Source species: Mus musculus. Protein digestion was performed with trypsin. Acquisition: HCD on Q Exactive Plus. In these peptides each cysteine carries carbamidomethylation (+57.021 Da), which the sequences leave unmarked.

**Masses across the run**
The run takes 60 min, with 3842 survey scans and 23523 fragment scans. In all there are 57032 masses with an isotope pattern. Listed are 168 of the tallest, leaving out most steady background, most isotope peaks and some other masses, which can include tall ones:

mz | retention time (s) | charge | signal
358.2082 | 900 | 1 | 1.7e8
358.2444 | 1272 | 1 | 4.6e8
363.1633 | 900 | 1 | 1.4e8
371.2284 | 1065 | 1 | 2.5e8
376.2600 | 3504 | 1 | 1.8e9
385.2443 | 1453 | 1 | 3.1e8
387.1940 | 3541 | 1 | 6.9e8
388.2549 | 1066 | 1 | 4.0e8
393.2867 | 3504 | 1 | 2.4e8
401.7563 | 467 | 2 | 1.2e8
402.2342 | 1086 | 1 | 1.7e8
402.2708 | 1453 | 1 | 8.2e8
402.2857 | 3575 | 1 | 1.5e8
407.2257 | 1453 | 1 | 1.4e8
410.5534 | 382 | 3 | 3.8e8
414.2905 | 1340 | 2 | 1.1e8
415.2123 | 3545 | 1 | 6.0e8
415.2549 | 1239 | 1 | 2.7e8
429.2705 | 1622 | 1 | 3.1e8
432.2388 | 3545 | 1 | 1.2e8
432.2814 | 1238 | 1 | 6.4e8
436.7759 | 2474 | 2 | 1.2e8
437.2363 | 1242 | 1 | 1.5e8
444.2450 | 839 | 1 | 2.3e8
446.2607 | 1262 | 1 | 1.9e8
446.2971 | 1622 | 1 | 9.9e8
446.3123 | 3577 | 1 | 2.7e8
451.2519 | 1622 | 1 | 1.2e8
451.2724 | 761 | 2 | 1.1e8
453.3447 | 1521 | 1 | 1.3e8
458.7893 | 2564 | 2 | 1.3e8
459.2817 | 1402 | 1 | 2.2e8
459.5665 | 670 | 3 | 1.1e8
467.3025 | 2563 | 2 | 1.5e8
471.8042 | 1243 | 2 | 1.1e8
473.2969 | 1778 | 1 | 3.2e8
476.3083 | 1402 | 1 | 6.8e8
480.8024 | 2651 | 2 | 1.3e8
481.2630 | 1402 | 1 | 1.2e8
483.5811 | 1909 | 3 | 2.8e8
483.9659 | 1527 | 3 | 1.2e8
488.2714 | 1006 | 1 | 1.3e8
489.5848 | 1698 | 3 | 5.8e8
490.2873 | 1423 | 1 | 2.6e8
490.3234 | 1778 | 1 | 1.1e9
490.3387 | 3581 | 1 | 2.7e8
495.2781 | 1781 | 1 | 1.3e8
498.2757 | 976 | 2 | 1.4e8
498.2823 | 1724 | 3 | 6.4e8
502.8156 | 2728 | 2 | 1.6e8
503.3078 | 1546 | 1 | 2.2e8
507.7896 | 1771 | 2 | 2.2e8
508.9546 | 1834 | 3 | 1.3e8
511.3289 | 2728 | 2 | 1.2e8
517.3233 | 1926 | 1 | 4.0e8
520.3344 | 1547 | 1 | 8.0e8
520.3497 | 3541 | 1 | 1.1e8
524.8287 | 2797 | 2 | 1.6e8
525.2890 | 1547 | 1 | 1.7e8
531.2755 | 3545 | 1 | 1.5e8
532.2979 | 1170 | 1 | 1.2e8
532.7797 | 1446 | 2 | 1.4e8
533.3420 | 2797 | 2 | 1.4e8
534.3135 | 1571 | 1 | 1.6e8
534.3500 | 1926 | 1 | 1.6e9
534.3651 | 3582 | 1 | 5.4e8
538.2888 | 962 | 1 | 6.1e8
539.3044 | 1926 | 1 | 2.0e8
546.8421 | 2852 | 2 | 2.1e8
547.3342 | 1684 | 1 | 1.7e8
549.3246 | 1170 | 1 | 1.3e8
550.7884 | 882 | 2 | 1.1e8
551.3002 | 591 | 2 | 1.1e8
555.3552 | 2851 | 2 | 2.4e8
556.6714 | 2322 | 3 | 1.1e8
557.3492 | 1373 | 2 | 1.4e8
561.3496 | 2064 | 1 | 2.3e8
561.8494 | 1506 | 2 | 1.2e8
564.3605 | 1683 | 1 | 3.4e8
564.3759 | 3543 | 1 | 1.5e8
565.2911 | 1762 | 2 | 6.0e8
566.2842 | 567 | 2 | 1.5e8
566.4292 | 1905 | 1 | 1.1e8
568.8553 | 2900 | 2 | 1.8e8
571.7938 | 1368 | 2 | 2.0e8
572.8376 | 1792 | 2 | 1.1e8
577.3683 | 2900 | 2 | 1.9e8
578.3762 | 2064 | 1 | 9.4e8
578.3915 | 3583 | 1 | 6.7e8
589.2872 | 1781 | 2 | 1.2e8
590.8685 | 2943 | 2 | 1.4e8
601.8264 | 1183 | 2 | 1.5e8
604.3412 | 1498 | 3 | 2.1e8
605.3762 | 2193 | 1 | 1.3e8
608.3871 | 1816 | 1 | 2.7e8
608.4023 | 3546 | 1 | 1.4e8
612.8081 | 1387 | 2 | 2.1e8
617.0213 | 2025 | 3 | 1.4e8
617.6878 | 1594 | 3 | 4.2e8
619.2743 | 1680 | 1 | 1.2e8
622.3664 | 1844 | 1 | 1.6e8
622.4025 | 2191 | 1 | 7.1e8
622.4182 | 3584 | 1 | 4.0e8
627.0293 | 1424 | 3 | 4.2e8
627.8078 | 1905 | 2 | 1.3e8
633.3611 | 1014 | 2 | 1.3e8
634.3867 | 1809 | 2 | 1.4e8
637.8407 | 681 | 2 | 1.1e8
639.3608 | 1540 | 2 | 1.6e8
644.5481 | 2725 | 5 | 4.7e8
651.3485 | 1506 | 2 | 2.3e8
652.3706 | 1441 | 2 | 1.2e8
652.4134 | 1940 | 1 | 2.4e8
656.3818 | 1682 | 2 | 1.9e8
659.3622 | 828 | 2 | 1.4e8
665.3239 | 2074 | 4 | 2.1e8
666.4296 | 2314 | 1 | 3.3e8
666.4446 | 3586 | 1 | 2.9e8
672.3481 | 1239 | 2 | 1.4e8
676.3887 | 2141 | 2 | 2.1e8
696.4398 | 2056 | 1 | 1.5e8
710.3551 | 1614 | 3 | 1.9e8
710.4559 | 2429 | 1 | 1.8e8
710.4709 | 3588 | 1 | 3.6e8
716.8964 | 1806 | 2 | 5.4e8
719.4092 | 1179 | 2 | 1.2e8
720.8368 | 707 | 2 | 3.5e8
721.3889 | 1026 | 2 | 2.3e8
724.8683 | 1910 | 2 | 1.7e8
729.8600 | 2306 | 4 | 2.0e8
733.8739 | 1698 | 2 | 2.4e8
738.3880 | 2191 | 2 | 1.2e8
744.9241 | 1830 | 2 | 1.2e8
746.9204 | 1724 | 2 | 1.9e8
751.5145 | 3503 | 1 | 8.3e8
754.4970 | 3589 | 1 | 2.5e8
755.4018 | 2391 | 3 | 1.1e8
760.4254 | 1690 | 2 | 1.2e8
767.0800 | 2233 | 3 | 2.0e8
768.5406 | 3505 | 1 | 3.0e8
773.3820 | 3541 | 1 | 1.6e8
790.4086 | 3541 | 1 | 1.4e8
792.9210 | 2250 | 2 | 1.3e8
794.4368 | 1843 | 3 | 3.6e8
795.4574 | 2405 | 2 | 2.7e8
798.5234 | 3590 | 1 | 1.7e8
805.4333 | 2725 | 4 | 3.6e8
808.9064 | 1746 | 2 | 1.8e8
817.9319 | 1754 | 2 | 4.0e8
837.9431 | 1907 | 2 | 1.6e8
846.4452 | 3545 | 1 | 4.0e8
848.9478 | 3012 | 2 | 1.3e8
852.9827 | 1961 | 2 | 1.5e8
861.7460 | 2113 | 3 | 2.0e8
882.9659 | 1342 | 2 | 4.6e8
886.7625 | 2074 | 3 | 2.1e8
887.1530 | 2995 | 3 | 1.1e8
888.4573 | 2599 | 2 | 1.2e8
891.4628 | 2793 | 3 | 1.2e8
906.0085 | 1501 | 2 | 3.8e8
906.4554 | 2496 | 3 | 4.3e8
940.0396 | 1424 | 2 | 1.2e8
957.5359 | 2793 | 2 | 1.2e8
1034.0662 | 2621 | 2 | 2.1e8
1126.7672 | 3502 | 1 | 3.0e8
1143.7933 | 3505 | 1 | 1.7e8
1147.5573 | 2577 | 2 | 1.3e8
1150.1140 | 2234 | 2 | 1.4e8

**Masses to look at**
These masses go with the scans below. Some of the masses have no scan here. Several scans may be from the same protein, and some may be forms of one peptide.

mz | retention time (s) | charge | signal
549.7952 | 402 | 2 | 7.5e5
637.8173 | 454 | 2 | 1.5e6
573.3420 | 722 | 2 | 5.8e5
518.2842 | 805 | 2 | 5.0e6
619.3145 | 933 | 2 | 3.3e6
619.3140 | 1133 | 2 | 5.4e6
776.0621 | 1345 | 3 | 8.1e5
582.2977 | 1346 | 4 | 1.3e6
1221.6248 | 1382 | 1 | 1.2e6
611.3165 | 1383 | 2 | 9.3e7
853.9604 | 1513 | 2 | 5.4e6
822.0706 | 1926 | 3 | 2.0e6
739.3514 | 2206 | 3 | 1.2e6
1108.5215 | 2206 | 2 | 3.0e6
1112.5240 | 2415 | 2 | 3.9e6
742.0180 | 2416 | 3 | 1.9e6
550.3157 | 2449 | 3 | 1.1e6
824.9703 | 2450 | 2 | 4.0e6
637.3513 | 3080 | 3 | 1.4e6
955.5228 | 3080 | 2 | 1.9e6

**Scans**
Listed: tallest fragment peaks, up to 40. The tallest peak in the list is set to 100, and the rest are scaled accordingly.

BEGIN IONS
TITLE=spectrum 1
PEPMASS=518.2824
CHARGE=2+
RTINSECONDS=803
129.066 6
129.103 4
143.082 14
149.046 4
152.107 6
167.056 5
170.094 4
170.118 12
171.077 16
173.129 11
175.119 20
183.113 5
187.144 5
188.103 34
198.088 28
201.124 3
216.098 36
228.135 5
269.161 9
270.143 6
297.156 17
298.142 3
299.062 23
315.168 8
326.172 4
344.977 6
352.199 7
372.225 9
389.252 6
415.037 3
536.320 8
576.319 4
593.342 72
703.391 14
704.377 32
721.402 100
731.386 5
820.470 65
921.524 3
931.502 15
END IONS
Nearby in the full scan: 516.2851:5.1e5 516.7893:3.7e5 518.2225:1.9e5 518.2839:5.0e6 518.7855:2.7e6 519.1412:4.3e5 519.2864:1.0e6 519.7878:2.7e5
Potential peptides:
1. NTVQGFK[hydroxyisobutyryl]R, 0.90
Protein: Heat shock 70 kDa protein 4 (Hspa4, Q61316)
Peak assignments: y1 175.119; y2 389.252; y3 536.320; y4 593.342; y5 721.402; y6 820.470; y7 921.524; b2 216.098; b3 315.168; y2-NH3 372.225; y4-NH3 576.319; y5-NH3 704.377; b2-H2O 198.088; b3-H2O 297.156; b3-NH3 298.142; a2 188.103; TV-CO internal 173.129; TV-H2O internal 183.113; TV internal 201.124; VQ internal 228.135

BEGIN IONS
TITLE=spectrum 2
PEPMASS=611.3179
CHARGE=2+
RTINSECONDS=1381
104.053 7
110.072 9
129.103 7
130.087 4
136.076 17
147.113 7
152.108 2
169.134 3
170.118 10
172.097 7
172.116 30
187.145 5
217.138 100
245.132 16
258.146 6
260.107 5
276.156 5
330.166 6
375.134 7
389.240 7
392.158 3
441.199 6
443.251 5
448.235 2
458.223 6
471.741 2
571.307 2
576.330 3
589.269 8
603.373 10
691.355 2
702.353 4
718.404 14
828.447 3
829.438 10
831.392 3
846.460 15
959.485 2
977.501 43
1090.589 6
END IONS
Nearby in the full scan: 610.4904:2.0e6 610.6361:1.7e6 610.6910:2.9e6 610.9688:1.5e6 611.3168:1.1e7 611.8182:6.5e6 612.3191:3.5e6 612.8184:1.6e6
Potential peptides:
1. MIMQDK[hydroxyisobutyryl]LEK, 0.90
Protein: Heat shock 70 kDa protein 4 (Hspa4, Q61316) (or a close relative)
Peak assignments: y1 147.113; y2 276.156; y3 389.240; y4 603.373; y5 718.404; y6 846.460; y7 977.501; y8 1090.589; b2 245.132; y1-H2O 129.103; y1-NH3 130.087; y2-H2O 258.146; y6-H2O 828.447; y6-NH3 829.438; y7-H2O 959.485; a2 217.138; MQ internal 260.107; DK[hydroxyisobutyryl] internal 330.166; MQD internal 375.134; DK[hydroxyisobutyryl]L internal 443.251; QDK[hydroxyisobutyryl] internal 458.223; QDK[hydroxyisobutyryl]L internal 571.307; MQDK[hydroxyisobutyryl] internal 589.269; imm. M 104.053

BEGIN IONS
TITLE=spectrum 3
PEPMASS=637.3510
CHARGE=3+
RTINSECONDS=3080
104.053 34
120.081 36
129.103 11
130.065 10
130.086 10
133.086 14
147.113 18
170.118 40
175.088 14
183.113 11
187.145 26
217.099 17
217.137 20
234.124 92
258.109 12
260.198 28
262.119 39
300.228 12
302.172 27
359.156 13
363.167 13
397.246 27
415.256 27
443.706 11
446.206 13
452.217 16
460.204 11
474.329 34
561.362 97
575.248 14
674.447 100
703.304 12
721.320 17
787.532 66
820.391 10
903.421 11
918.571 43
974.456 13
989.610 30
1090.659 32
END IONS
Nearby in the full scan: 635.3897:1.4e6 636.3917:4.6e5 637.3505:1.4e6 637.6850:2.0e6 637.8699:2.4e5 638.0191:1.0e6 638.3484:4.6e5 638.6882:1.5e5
Potential peptides:
1. NFTTEQVTAMLLSK[hydroxyisobutyryl]LK, 0.90
Protein: Heat shock 70 kDa protein 4 (Hspa4, Q61316)
Peak assignments: y1 147.113; y2 260.198; y3 474.329; y4 561.362; y5 674.447; y6 787.532; y7 918.571; y8 989.610; y9 1090.659; b2 262.119; b3 363.167; b6 721.320; b7 820.391; y1-H2O 129.103; y1-NH3 130.086; b4-H2O 446.206; b5-H2O 575.248; b6-H2O 703.304; b8-H2O 903.421; b9-H2O 974.456; a2 234.124; EQ internal 258.109; SK[hydroxyisobutyryl] internal 302.172; TEQ internal 359.156; LSK[hydroxyisobutyryl]-H2O internal 397.246; LSK[hydroxyisobutyryl] internal 415.256; TTEQ internal 460.204; imm. M 104.053; imm. F 120.081

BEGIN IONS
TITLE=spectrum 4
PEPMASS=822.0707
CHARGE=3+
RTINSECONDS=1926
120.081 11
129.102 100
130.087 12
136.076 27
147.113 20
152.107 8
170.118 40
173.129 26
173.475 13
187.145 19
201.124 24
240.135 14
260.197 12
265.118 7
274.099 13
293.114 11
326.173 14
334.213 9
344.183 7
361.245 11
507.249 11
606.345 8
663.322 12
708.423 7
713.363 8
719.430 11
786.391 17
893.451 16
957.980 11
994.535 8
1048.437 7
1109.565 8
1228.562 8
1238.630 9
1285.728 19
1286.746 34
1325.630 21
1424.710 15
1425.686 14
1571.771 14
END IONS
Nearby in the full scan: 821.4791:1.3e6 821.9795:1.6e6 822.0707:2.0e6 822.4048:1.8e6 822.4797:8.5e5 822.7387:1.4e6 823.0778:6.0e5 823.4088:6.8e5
Potential peptides:
1. LSGEYEK[hydroxyisobutyryl]FVSEDDRNTFTLK, 0.90
Protein: Heat shock 70 kDa protein 4 (Hspa4, Q61316)
Peak assignments: y1 147.113; y2 260.197; y3 361.245; y8 994.535; y9 1109.565; y11 1325.630; y11(2+) 663.322; y12 1424.710; y13 1571.771; y13(2+) 786.391; y14(2+) 893.451; y15(2+) 957.980; b2 201.124; y1-H2O 129.102; y1-NH3 130.087; b3-H2O 240.135; a2 173.129; EY-CO internal 265.118; EY internal 293.114; EK[hydroxyisobutyryl]-H2O internal 326.173; EK[hydroxyisobutyryl] internal 344.183; YEK[hydroxyisobutyryl] internal 507.249; imm. F 120.081; imm. Y 136.076

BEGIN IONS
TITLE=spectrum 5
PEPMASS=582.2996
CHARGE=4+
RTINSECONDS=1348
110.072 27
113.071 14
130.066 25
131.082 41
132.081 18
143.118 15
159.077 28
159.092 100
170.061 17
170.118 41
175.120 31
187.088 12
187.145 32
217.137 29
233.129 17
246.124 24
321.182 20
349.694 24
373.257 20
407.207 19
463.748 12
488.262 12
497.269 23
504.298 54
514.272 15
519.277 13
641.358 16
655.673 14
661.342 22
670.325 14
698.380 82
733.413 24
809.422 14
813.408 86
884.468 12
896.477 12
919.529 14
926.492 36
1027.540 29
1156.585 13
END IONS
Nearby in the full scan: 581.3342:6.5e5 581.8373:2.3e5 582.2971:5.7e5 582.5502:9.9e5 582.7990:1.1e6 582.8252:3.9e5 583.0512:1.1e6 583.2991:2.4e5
Potential peptides:
1. ASWTRPEK[hydroxyisobutyryl]QETLDGHMVVR, 0.90
Protein: Neural cell adhesion molecule 1 (Ncam1, A0A0A6YY91)
Peak assignments: y1 175.120; y3 373.257; y4 504.298; y5 641.358; y5(2+) 321.182; y6 698.380; y6(2+) 349.694; y7 813.408; y7(2+) 407.207; y8 926.492; y8(2+) 463.748; y9 1027.540; y9(2+) 514.272; y10 1156.585; y16(3+) 661.342; b2 159.077; a2 131.082; imm. H 110.072; imm. W 159.092

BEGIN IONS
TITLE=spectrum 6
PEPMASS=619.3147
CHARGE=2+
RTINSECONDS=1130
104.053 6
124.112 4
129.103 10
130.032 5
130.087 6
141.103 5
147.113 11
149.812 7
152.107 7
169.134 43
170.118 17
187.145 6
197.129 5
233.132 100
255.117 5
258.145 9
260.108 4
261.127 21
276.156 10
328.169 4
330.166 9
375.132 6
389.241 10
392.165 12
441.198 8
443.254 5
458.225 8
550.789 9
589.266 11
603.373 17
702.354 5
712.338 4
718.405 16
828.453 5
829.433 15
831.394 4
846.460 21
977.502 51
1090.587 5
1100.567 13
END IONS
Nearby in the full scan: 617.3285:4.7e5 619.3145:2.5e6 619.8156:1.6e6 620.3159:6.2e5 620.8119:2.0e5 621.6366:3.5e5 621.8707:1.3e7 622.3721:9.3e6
Relative to scan 2, this peptide measures about 15.99 Da heavier. Shared peaks include scan 2's y1, y2, y3, y4, y5, y6, y7 and y8. Shifted by that mass: scan 2's b2 to 261.127.
Potential peptides:
1. M[Oxidation]IMQDK[hydroxyisobutyryl]LEK, 0.90
Protein: Heat shock 70 kDa protein 4 (Hspa4, Q61316) (or a close relative)
Peak assignments: y1 147.113; y2 276.156; y3 389.241; y4 603.373; y5 718.405; y6 846.460; y7 977.502; y8 1090.587; b2 261.127; b3 392.165; y1-H2O 129.103; y1-NH3 130.087; y2-H2O 258.145; y6-H2O 828.453; y6-NH3 829.433; b2-CH4SO 197.129; b3-CH4SO 328.169; a2 233.132; MQ internal 260.108; DK[hydroxyisobutyryl] internal 330.166; MQD internal 375.132; DK[hydroxyisobutyryl]L internal 443.254; QDK[hydroxyisobutyryl] internal 458.225; MQDK[hydroxyisobutyryl] internal 589.266; imm. M 104.053

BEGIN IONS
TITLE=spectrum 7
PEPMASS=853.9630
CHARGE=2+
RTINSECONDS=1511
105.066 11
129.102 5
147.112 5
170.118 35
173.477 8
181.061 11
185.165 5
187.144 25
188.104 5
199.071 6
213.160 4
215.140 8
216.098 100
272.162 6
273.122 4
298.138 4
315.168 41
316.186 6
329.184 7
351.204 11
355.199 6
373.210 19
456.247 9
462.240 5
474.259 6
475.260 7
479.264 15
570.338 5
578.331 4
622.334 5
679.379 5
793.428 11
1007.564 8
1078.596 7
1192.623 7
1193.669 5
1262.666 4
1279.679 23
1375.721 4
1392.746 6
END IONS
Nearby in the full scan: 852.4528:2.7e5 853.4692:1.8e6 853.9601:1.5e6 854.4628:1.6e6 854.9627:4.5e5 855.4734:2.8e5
Potential peptides:
1. SQVISNAK[hydroxyisobutyryl]NTVQGFK, 0.90
Protein: Heat shock 70 kDa protein 4 (Hspa4, Q61316)
Peak assignments: y1 147.112; y3 351.204; y4 479.264; y5 578.331; y6 679.379; y7 793.428; y8 1007.564; y9 1078.596; y10 1192.623; y11 1279.679; y12 1392.746; b2 216.098; b3 315.168; y1-H2O 129.102; y4-NH3 462.240; y12-NH3 1375.721; b2-NH3 199.071; b3-NH3 298.138; a2 188.104; VI-CO internal 185.165; VI internal 213.160; SNA internal 273.122; K[hydroxyisobutyryl]N internal 329.184

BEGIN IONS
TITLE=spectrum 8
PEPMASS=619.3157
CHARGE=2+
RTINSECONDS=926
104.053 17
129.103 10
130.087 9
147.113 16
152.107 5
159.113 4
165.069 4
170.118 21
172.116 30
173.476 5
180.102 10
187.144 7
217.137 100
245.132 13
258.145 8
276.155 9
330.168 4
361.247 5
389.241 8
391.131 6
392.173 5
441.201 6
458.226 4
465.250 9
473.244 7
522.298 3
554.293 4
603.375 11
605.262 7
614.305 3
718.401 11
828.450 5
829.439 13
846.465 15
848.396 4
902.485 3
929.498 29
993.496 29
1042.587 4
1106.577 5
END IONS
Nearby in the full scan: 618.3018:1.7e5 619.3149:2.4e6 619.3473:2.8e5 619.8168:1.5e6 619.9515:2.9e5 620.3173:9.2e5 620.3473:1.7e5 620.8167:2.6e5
Same precursor as scan 6, but 3 min earlier. A modification may sit on another residue here, which would move the fragments between the two sites. Recurring here: that scan's b3, y1, y2, y3, y4, y5 and y6.
Potential peptides:
1. MIM[Oxidation]QDK[hydroxyisobutyryl]LEK, 0.90
Protein: Heat shock 70 kDa protein 4 (Hspa4, Q61316) (or a close relative)
Peak assignments: y1 147.113; y2 276.155; y3 389.241; y4 603.375; y5 718.401; y6 846.465; y7 993.496; y8 1106.577; b2 245.132; b3 392.173; y1-H2O 129.103; y1-NH3 130.087; y2-H2O 258.145; y6-H2O 828.450; y6-NH3 829.439; y7-CH4SO 929.498; y8-CH4SO 1042.587; a2 217.137; DK[hydroxyisobutyryl] internal 330.168; M[Oxidation]QD internal 391.131; QDK[hydroxyisobutyryl] internal 458.226; M[Oxidation]QDK[hydroxyisobutyryl] internal 605.262; imm. M 104.053

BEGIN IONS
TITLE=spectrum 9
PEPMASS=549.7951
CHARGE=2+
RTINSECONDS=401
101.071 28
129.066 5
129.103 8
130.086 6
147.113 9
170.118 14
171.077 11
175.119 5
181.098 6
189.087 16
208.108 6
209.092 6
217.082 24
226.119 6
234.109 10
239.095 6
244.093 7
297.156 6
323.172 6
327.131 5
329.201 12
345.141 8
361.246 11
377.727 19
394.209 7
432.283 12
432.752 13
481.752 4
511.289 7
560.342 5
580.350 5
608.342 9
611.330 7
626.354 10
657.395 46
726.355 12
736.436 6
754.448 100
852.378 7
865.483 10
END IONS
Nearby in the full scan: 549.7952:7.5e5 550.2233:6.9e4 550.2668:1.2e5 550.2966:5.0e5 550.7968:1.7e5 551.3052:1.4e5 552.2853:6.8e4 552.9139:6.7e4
Potential peptides:
1. TDQPPQAK[hydroxyisobutyryl]K, 0.90
Protein: Heat shock 70 kDa protein 4 (Hspa4, Q61316)
Peak assignments: y1 147.113; y2 361.246; y3 432.283; y4 560.342; y5 657.395; y5(2+) 329.201; y6 754.448; y6(2+) 377.727; b2 217.082; b3 345.141; y1-H2O 129.103; y1-NH3 130.086; y7-NH3 865.483; b3-H2O 327.131; a2 189.087; QP internal 226.119; DQ internal 244.093; PQA internal 297.156; QPP internal 323.172; PPQA internal 394.209; PQAK[hydroxyisobutyryl] internal 511.289; PPQAK[hydroxyisobutyryl] internal 608.342; imm. Q 101.071

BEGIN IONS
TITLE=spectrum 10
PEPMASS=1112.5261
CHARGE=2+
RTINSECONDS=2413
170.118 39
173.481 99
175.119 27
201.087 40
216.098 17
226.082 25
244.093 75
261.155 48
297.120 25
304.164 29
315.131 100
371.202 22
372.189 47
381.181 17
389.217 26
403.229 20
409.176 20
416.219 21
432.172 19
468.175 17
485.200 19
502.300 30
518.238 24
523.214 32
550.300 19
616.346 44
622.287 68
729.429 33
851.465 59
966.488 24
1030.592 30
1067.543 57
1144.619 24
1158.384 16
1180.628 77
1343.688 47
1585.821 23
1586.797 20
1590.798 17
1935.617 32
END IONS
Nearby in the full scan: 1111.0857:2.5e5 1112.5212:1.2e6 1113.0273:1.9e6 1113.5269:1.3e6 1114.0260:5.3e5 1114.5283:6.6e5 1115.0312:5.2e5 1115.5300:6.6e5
Potential peptides:
1. STNEAMEWMNSK[hydroxyisobutyryl]LNLQNK, 0.85
2. none of these, 0.15
Protein: Heat shock 70 kDa protein 4 (Hspa4, Q61316)
Peak assignments: y2 261.155; y3 389.217; y4 502.300; y5 616.346; y6 729.429; y8 1030.592; y9 1144.619; y12 1590.798; b4 432.172; y3-H2O 371.202; y3-NH3 372.189; b5-H2O 485.200; NEA-H2O internal 297.120; NEA internal 315.131

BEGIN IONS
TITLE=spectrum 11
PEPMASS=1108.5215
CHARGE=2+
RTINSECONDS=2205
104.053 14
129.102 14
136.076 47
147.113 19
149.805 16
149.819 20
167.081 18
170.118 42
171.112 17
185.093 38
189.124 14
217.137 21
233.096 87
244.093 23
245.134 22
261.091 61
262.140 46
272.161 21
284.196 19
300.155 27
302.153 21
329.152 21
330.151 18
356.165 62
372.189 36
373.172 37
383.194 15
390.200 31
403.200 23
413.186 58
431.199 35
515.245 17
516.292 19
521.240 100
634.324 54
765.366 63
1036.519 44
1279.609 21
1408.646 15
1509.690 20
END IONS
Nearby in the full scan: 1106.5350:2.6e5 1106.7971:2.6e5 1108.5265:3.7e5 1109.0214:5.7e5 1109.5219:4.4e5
Potential peptides:
1. EMLGLYTENEGK[hydroxyisobutyryl]MIMQDK, 0.90
Protein: a variant or close relative of Heat shock 70 kDa protein 4 (Hspa4, Q61316)
Peak assignments: y1 147.113; y2 262.140; y3 390.200; y4 521.240; y5 634.324; y6 765.366; y8 1036.519; y10 1279.609; y11 1408.646; y12 1509.690; b2 261.091; b4 431.199; y1-H2O 129.102; y3-H2O 372.189; y3-NH3 373.172; b3-H2O 356.165; b4-H2O 413.186; a2 233.096; a4 403.200; LG internal 171.112; ML-CO internal 217.137; EN internal 244.093; ML internal 245.134; GK[hydroxyisobutyryl] internal 272.161; LGL internal 284.196; MLG internal 302.153; NEGK[hydroxyisobutyryl] internal 515.245; imm. M 104.053; imm. Y 136.076

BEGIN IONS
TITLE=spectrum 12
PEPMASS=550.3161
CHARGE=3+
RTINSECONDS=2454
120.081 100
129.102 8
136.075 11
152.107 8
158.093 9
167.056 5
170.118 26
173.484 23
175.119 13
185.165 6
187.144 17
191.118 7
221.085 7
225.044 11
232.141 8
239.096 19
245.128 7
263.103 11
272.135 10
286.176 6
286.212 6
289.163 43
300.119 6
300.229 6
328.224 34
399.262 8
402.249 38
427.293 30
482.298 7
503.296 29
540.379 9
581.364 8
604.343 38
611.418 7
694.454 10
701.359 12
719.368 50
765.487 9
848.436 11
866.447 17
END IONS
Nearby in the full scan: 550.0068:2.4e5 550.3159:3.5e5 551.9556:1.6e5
Potential peptides:
1. LK[hydroxyisobutyryl]VLATAFDTTLGGR, 0.90
Protein: Heat shock 70 kDa protein 4 (Hspa4, Q61316)
Peak assignments: y1 175.119; y2 232.141; y3 289.163; y4 402.249; y5 503.296; y6 604.343; y7 719.368; y8 866.447; b2 328.224; b3 427.293; b4 540.379; b5 611.418; y1-NH3 158.093; y3-NH3 272.135; y7-H2O 701.359; y8-H2O 848.436; b6-H2O 694.454; b7-H2O 765.487; a2 300.229; FD internal 263.103; LAT internal 286.176; imm. F 120.081

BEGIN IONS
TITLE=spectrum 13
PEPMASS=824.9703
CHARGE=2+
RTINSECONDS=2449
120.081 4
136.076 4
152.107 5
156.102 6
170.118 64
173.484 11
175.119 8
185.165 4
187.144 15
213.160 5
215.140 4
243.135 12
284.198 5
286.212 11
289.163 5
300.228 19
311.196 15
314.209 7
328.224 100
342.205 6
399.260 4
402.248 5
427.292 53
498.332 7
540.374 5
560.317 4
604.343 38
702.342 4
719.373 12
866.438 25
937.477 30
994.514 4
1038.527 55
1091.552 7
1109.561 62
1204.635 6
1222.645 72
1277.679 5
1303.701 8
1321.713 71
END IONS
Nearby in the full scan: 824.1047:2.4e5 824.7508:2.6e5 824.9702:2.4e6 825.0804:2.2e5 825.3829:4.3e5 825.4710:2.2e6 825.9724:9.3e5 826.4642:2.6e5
Same neutral mass as scan 12, at another charge and at about the same time. Recurring here: that scan's b3, b4, y1, y3, y4, y6, y7 and y8.
Potential peptides:
1. LK[hydroxyisobutyryl]VLATAFDTTLGGR, 0.90
Protein: Heat shock 70 kDa protein 4 (Hspa4, Q61316)
Peak assignments: y1 175.119; y3 289.163; y4 402.248; y6 604.343; y7 719.373; y8 866.438; y9 937.477; y10 1038.527; y11 1109.561; y12 1222.645; y13 1321.713; b2 328.224; b3 427.292; b4 540.374; y7-NH3 702.342; y11-H2O 1091.552; y12-H2O 1204.635; y13-H2O 1303.701; b2-NH3 311.196; a2 300.228; VL-CO internal 185.165; TL-CO internal 187.144; VL internal 213.160; TL internal 215.140; VLA internal 284.198; K[hydroxyisobutyryl]V-CO internal 286.212; K[hydroxyisobutyryl]V internal 314.209; K[hydroxyisobutyryl]VLA internal 498.332; imm. F 120.081

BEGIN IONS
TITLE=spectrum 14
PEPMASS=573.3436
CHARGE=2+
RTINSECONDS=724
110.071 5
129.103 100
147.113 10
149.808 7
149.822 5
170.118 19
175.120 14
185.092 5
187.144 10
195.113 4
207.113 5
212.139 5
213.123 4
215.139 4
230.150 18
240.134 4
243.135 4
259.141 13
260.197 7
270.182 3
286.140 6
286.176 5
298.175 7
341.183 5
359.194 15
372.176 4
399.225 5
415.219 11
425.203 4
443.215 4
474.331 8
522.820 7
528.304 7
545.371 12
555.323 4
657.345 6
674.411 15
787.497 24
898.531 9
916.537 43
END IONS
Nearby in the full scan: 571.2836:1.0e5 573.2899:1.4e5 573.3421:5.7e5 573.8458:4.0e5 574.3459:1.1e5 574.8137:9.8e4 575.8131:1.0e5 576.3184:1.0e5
Potential peptides:
1. TKEIEAK[hydroxyisobutyryl]IK, 0.90
Protein: Heat shock 70 kDa protein 4 (Hspa4, Q61316)
Peak assignments: y1 147.113; y2 260.197; y3 474.331; y4 545.371; y5 674.411; y6 787.497; y7 916.537; y8(2+) 522.820; b2 230.150; b3 359.194; y1-H2O 129.103; y7-H2O 898.531; b2-H2O 212.139; b2-NH3 213.123; b3-H2O 341.183; EI-CO internal 215.139; EI internal 243.135; AK[hydroxyisobutyryl] internal 286.176; EIE internal 372.176; EAK[hydroxyisobutyryl] internal 415.219; EIEA internal 443.215; IEAK[hydroxyisobutyryl] internal 528.304

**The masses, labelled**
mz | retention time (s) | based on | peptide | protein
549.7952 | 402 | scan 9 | TDQPPQAK[hydroxyisobutyryl]K | Hspa4
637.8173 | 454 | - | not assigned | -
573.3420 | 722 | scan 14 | TKEIEAK[hydroxyisobutyryl]IK | Hspa4
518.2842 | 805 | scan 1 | NTVQGFK[hydroxyisobutyryl]R | Hspa4
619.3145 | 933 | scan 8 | MIM[Oxidation]QDK[hydroxyisobutyryl]LEK | Hspa4 (or a close relative)
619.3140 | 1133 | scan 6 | M[Oxidation]IMQDK[hydroxyisobutyryl]LEK | Hspa4 (or a close relative)
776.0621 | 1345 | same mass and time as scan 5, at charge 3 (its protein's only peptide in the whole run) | ASWTRPEK[hydroxyisobutyryl]QETLDGHMVVR | Ncam1 (rests on one peptide)
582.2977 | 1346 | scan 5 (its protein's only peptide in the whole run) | ASWTRPEK[hydroxyisobutyryl]QETLDGHMVVR | Ncam1 (rests on one peptide)
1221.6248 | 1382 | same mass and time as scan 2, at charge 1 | MIMQDK[hydroxyisobutyryl]LEK | Hspa4 (or a close relative)
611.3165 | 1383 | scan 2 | MIMQDK[hydroxyisobutyryl]LEK | Hspa4 (or a close relative)
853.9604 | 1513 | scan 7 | SQVISNAK[hydroxyisobutyryl]NTVQGFK | Hspa4
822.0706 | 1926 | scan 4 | LSGEYEK[hydroxyisobutyryl]FVSEDDRNTFTLK | Hspa4
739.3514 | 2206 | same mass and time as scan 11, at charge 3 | EMLGLYTENEGK[hydroxyisobutyryl]MIMQDK | a variant or close relative of Hspa4
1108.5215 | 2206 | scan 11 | EMLGLYTENEGK[hydroxyisobutyryl]MIMQDK | a variant or close relative of Hspa4
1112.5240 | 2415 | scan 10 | STNEAMEWMNSK[hydroxyisobutyryl]LNLQNK | Hspa4
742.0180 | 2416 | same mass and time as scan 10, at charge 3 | STNEAMEWMNSK[hydroxyisobutyryl]LNLQNK | Hspa4
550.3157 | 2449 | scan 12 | LK[hydroxyisobutyryl]VLATAFDTTLGGR | Hspa4
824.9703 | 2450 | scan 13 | LK[hydroxyisobutyryl]VLATAFDTTLGGR | Hspa4
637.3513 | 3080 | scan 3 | NFTTEQVTAMLLSK[hydroxyisobutyryl]LK | Hspa4
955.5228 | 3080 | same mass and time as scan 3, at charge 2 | NFTTEQVTAMLLSK[hydroxyisobutyryl]LK | Hspa4

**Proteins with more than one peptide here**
- Scans 1, 2, 3, 4, 6, 7, 8, 9, 10, 11, 12, 13 and 14: 10 peptides of Heat shock 70 kDa protein 4 (Hspa4, Q61316) or of its close relatives.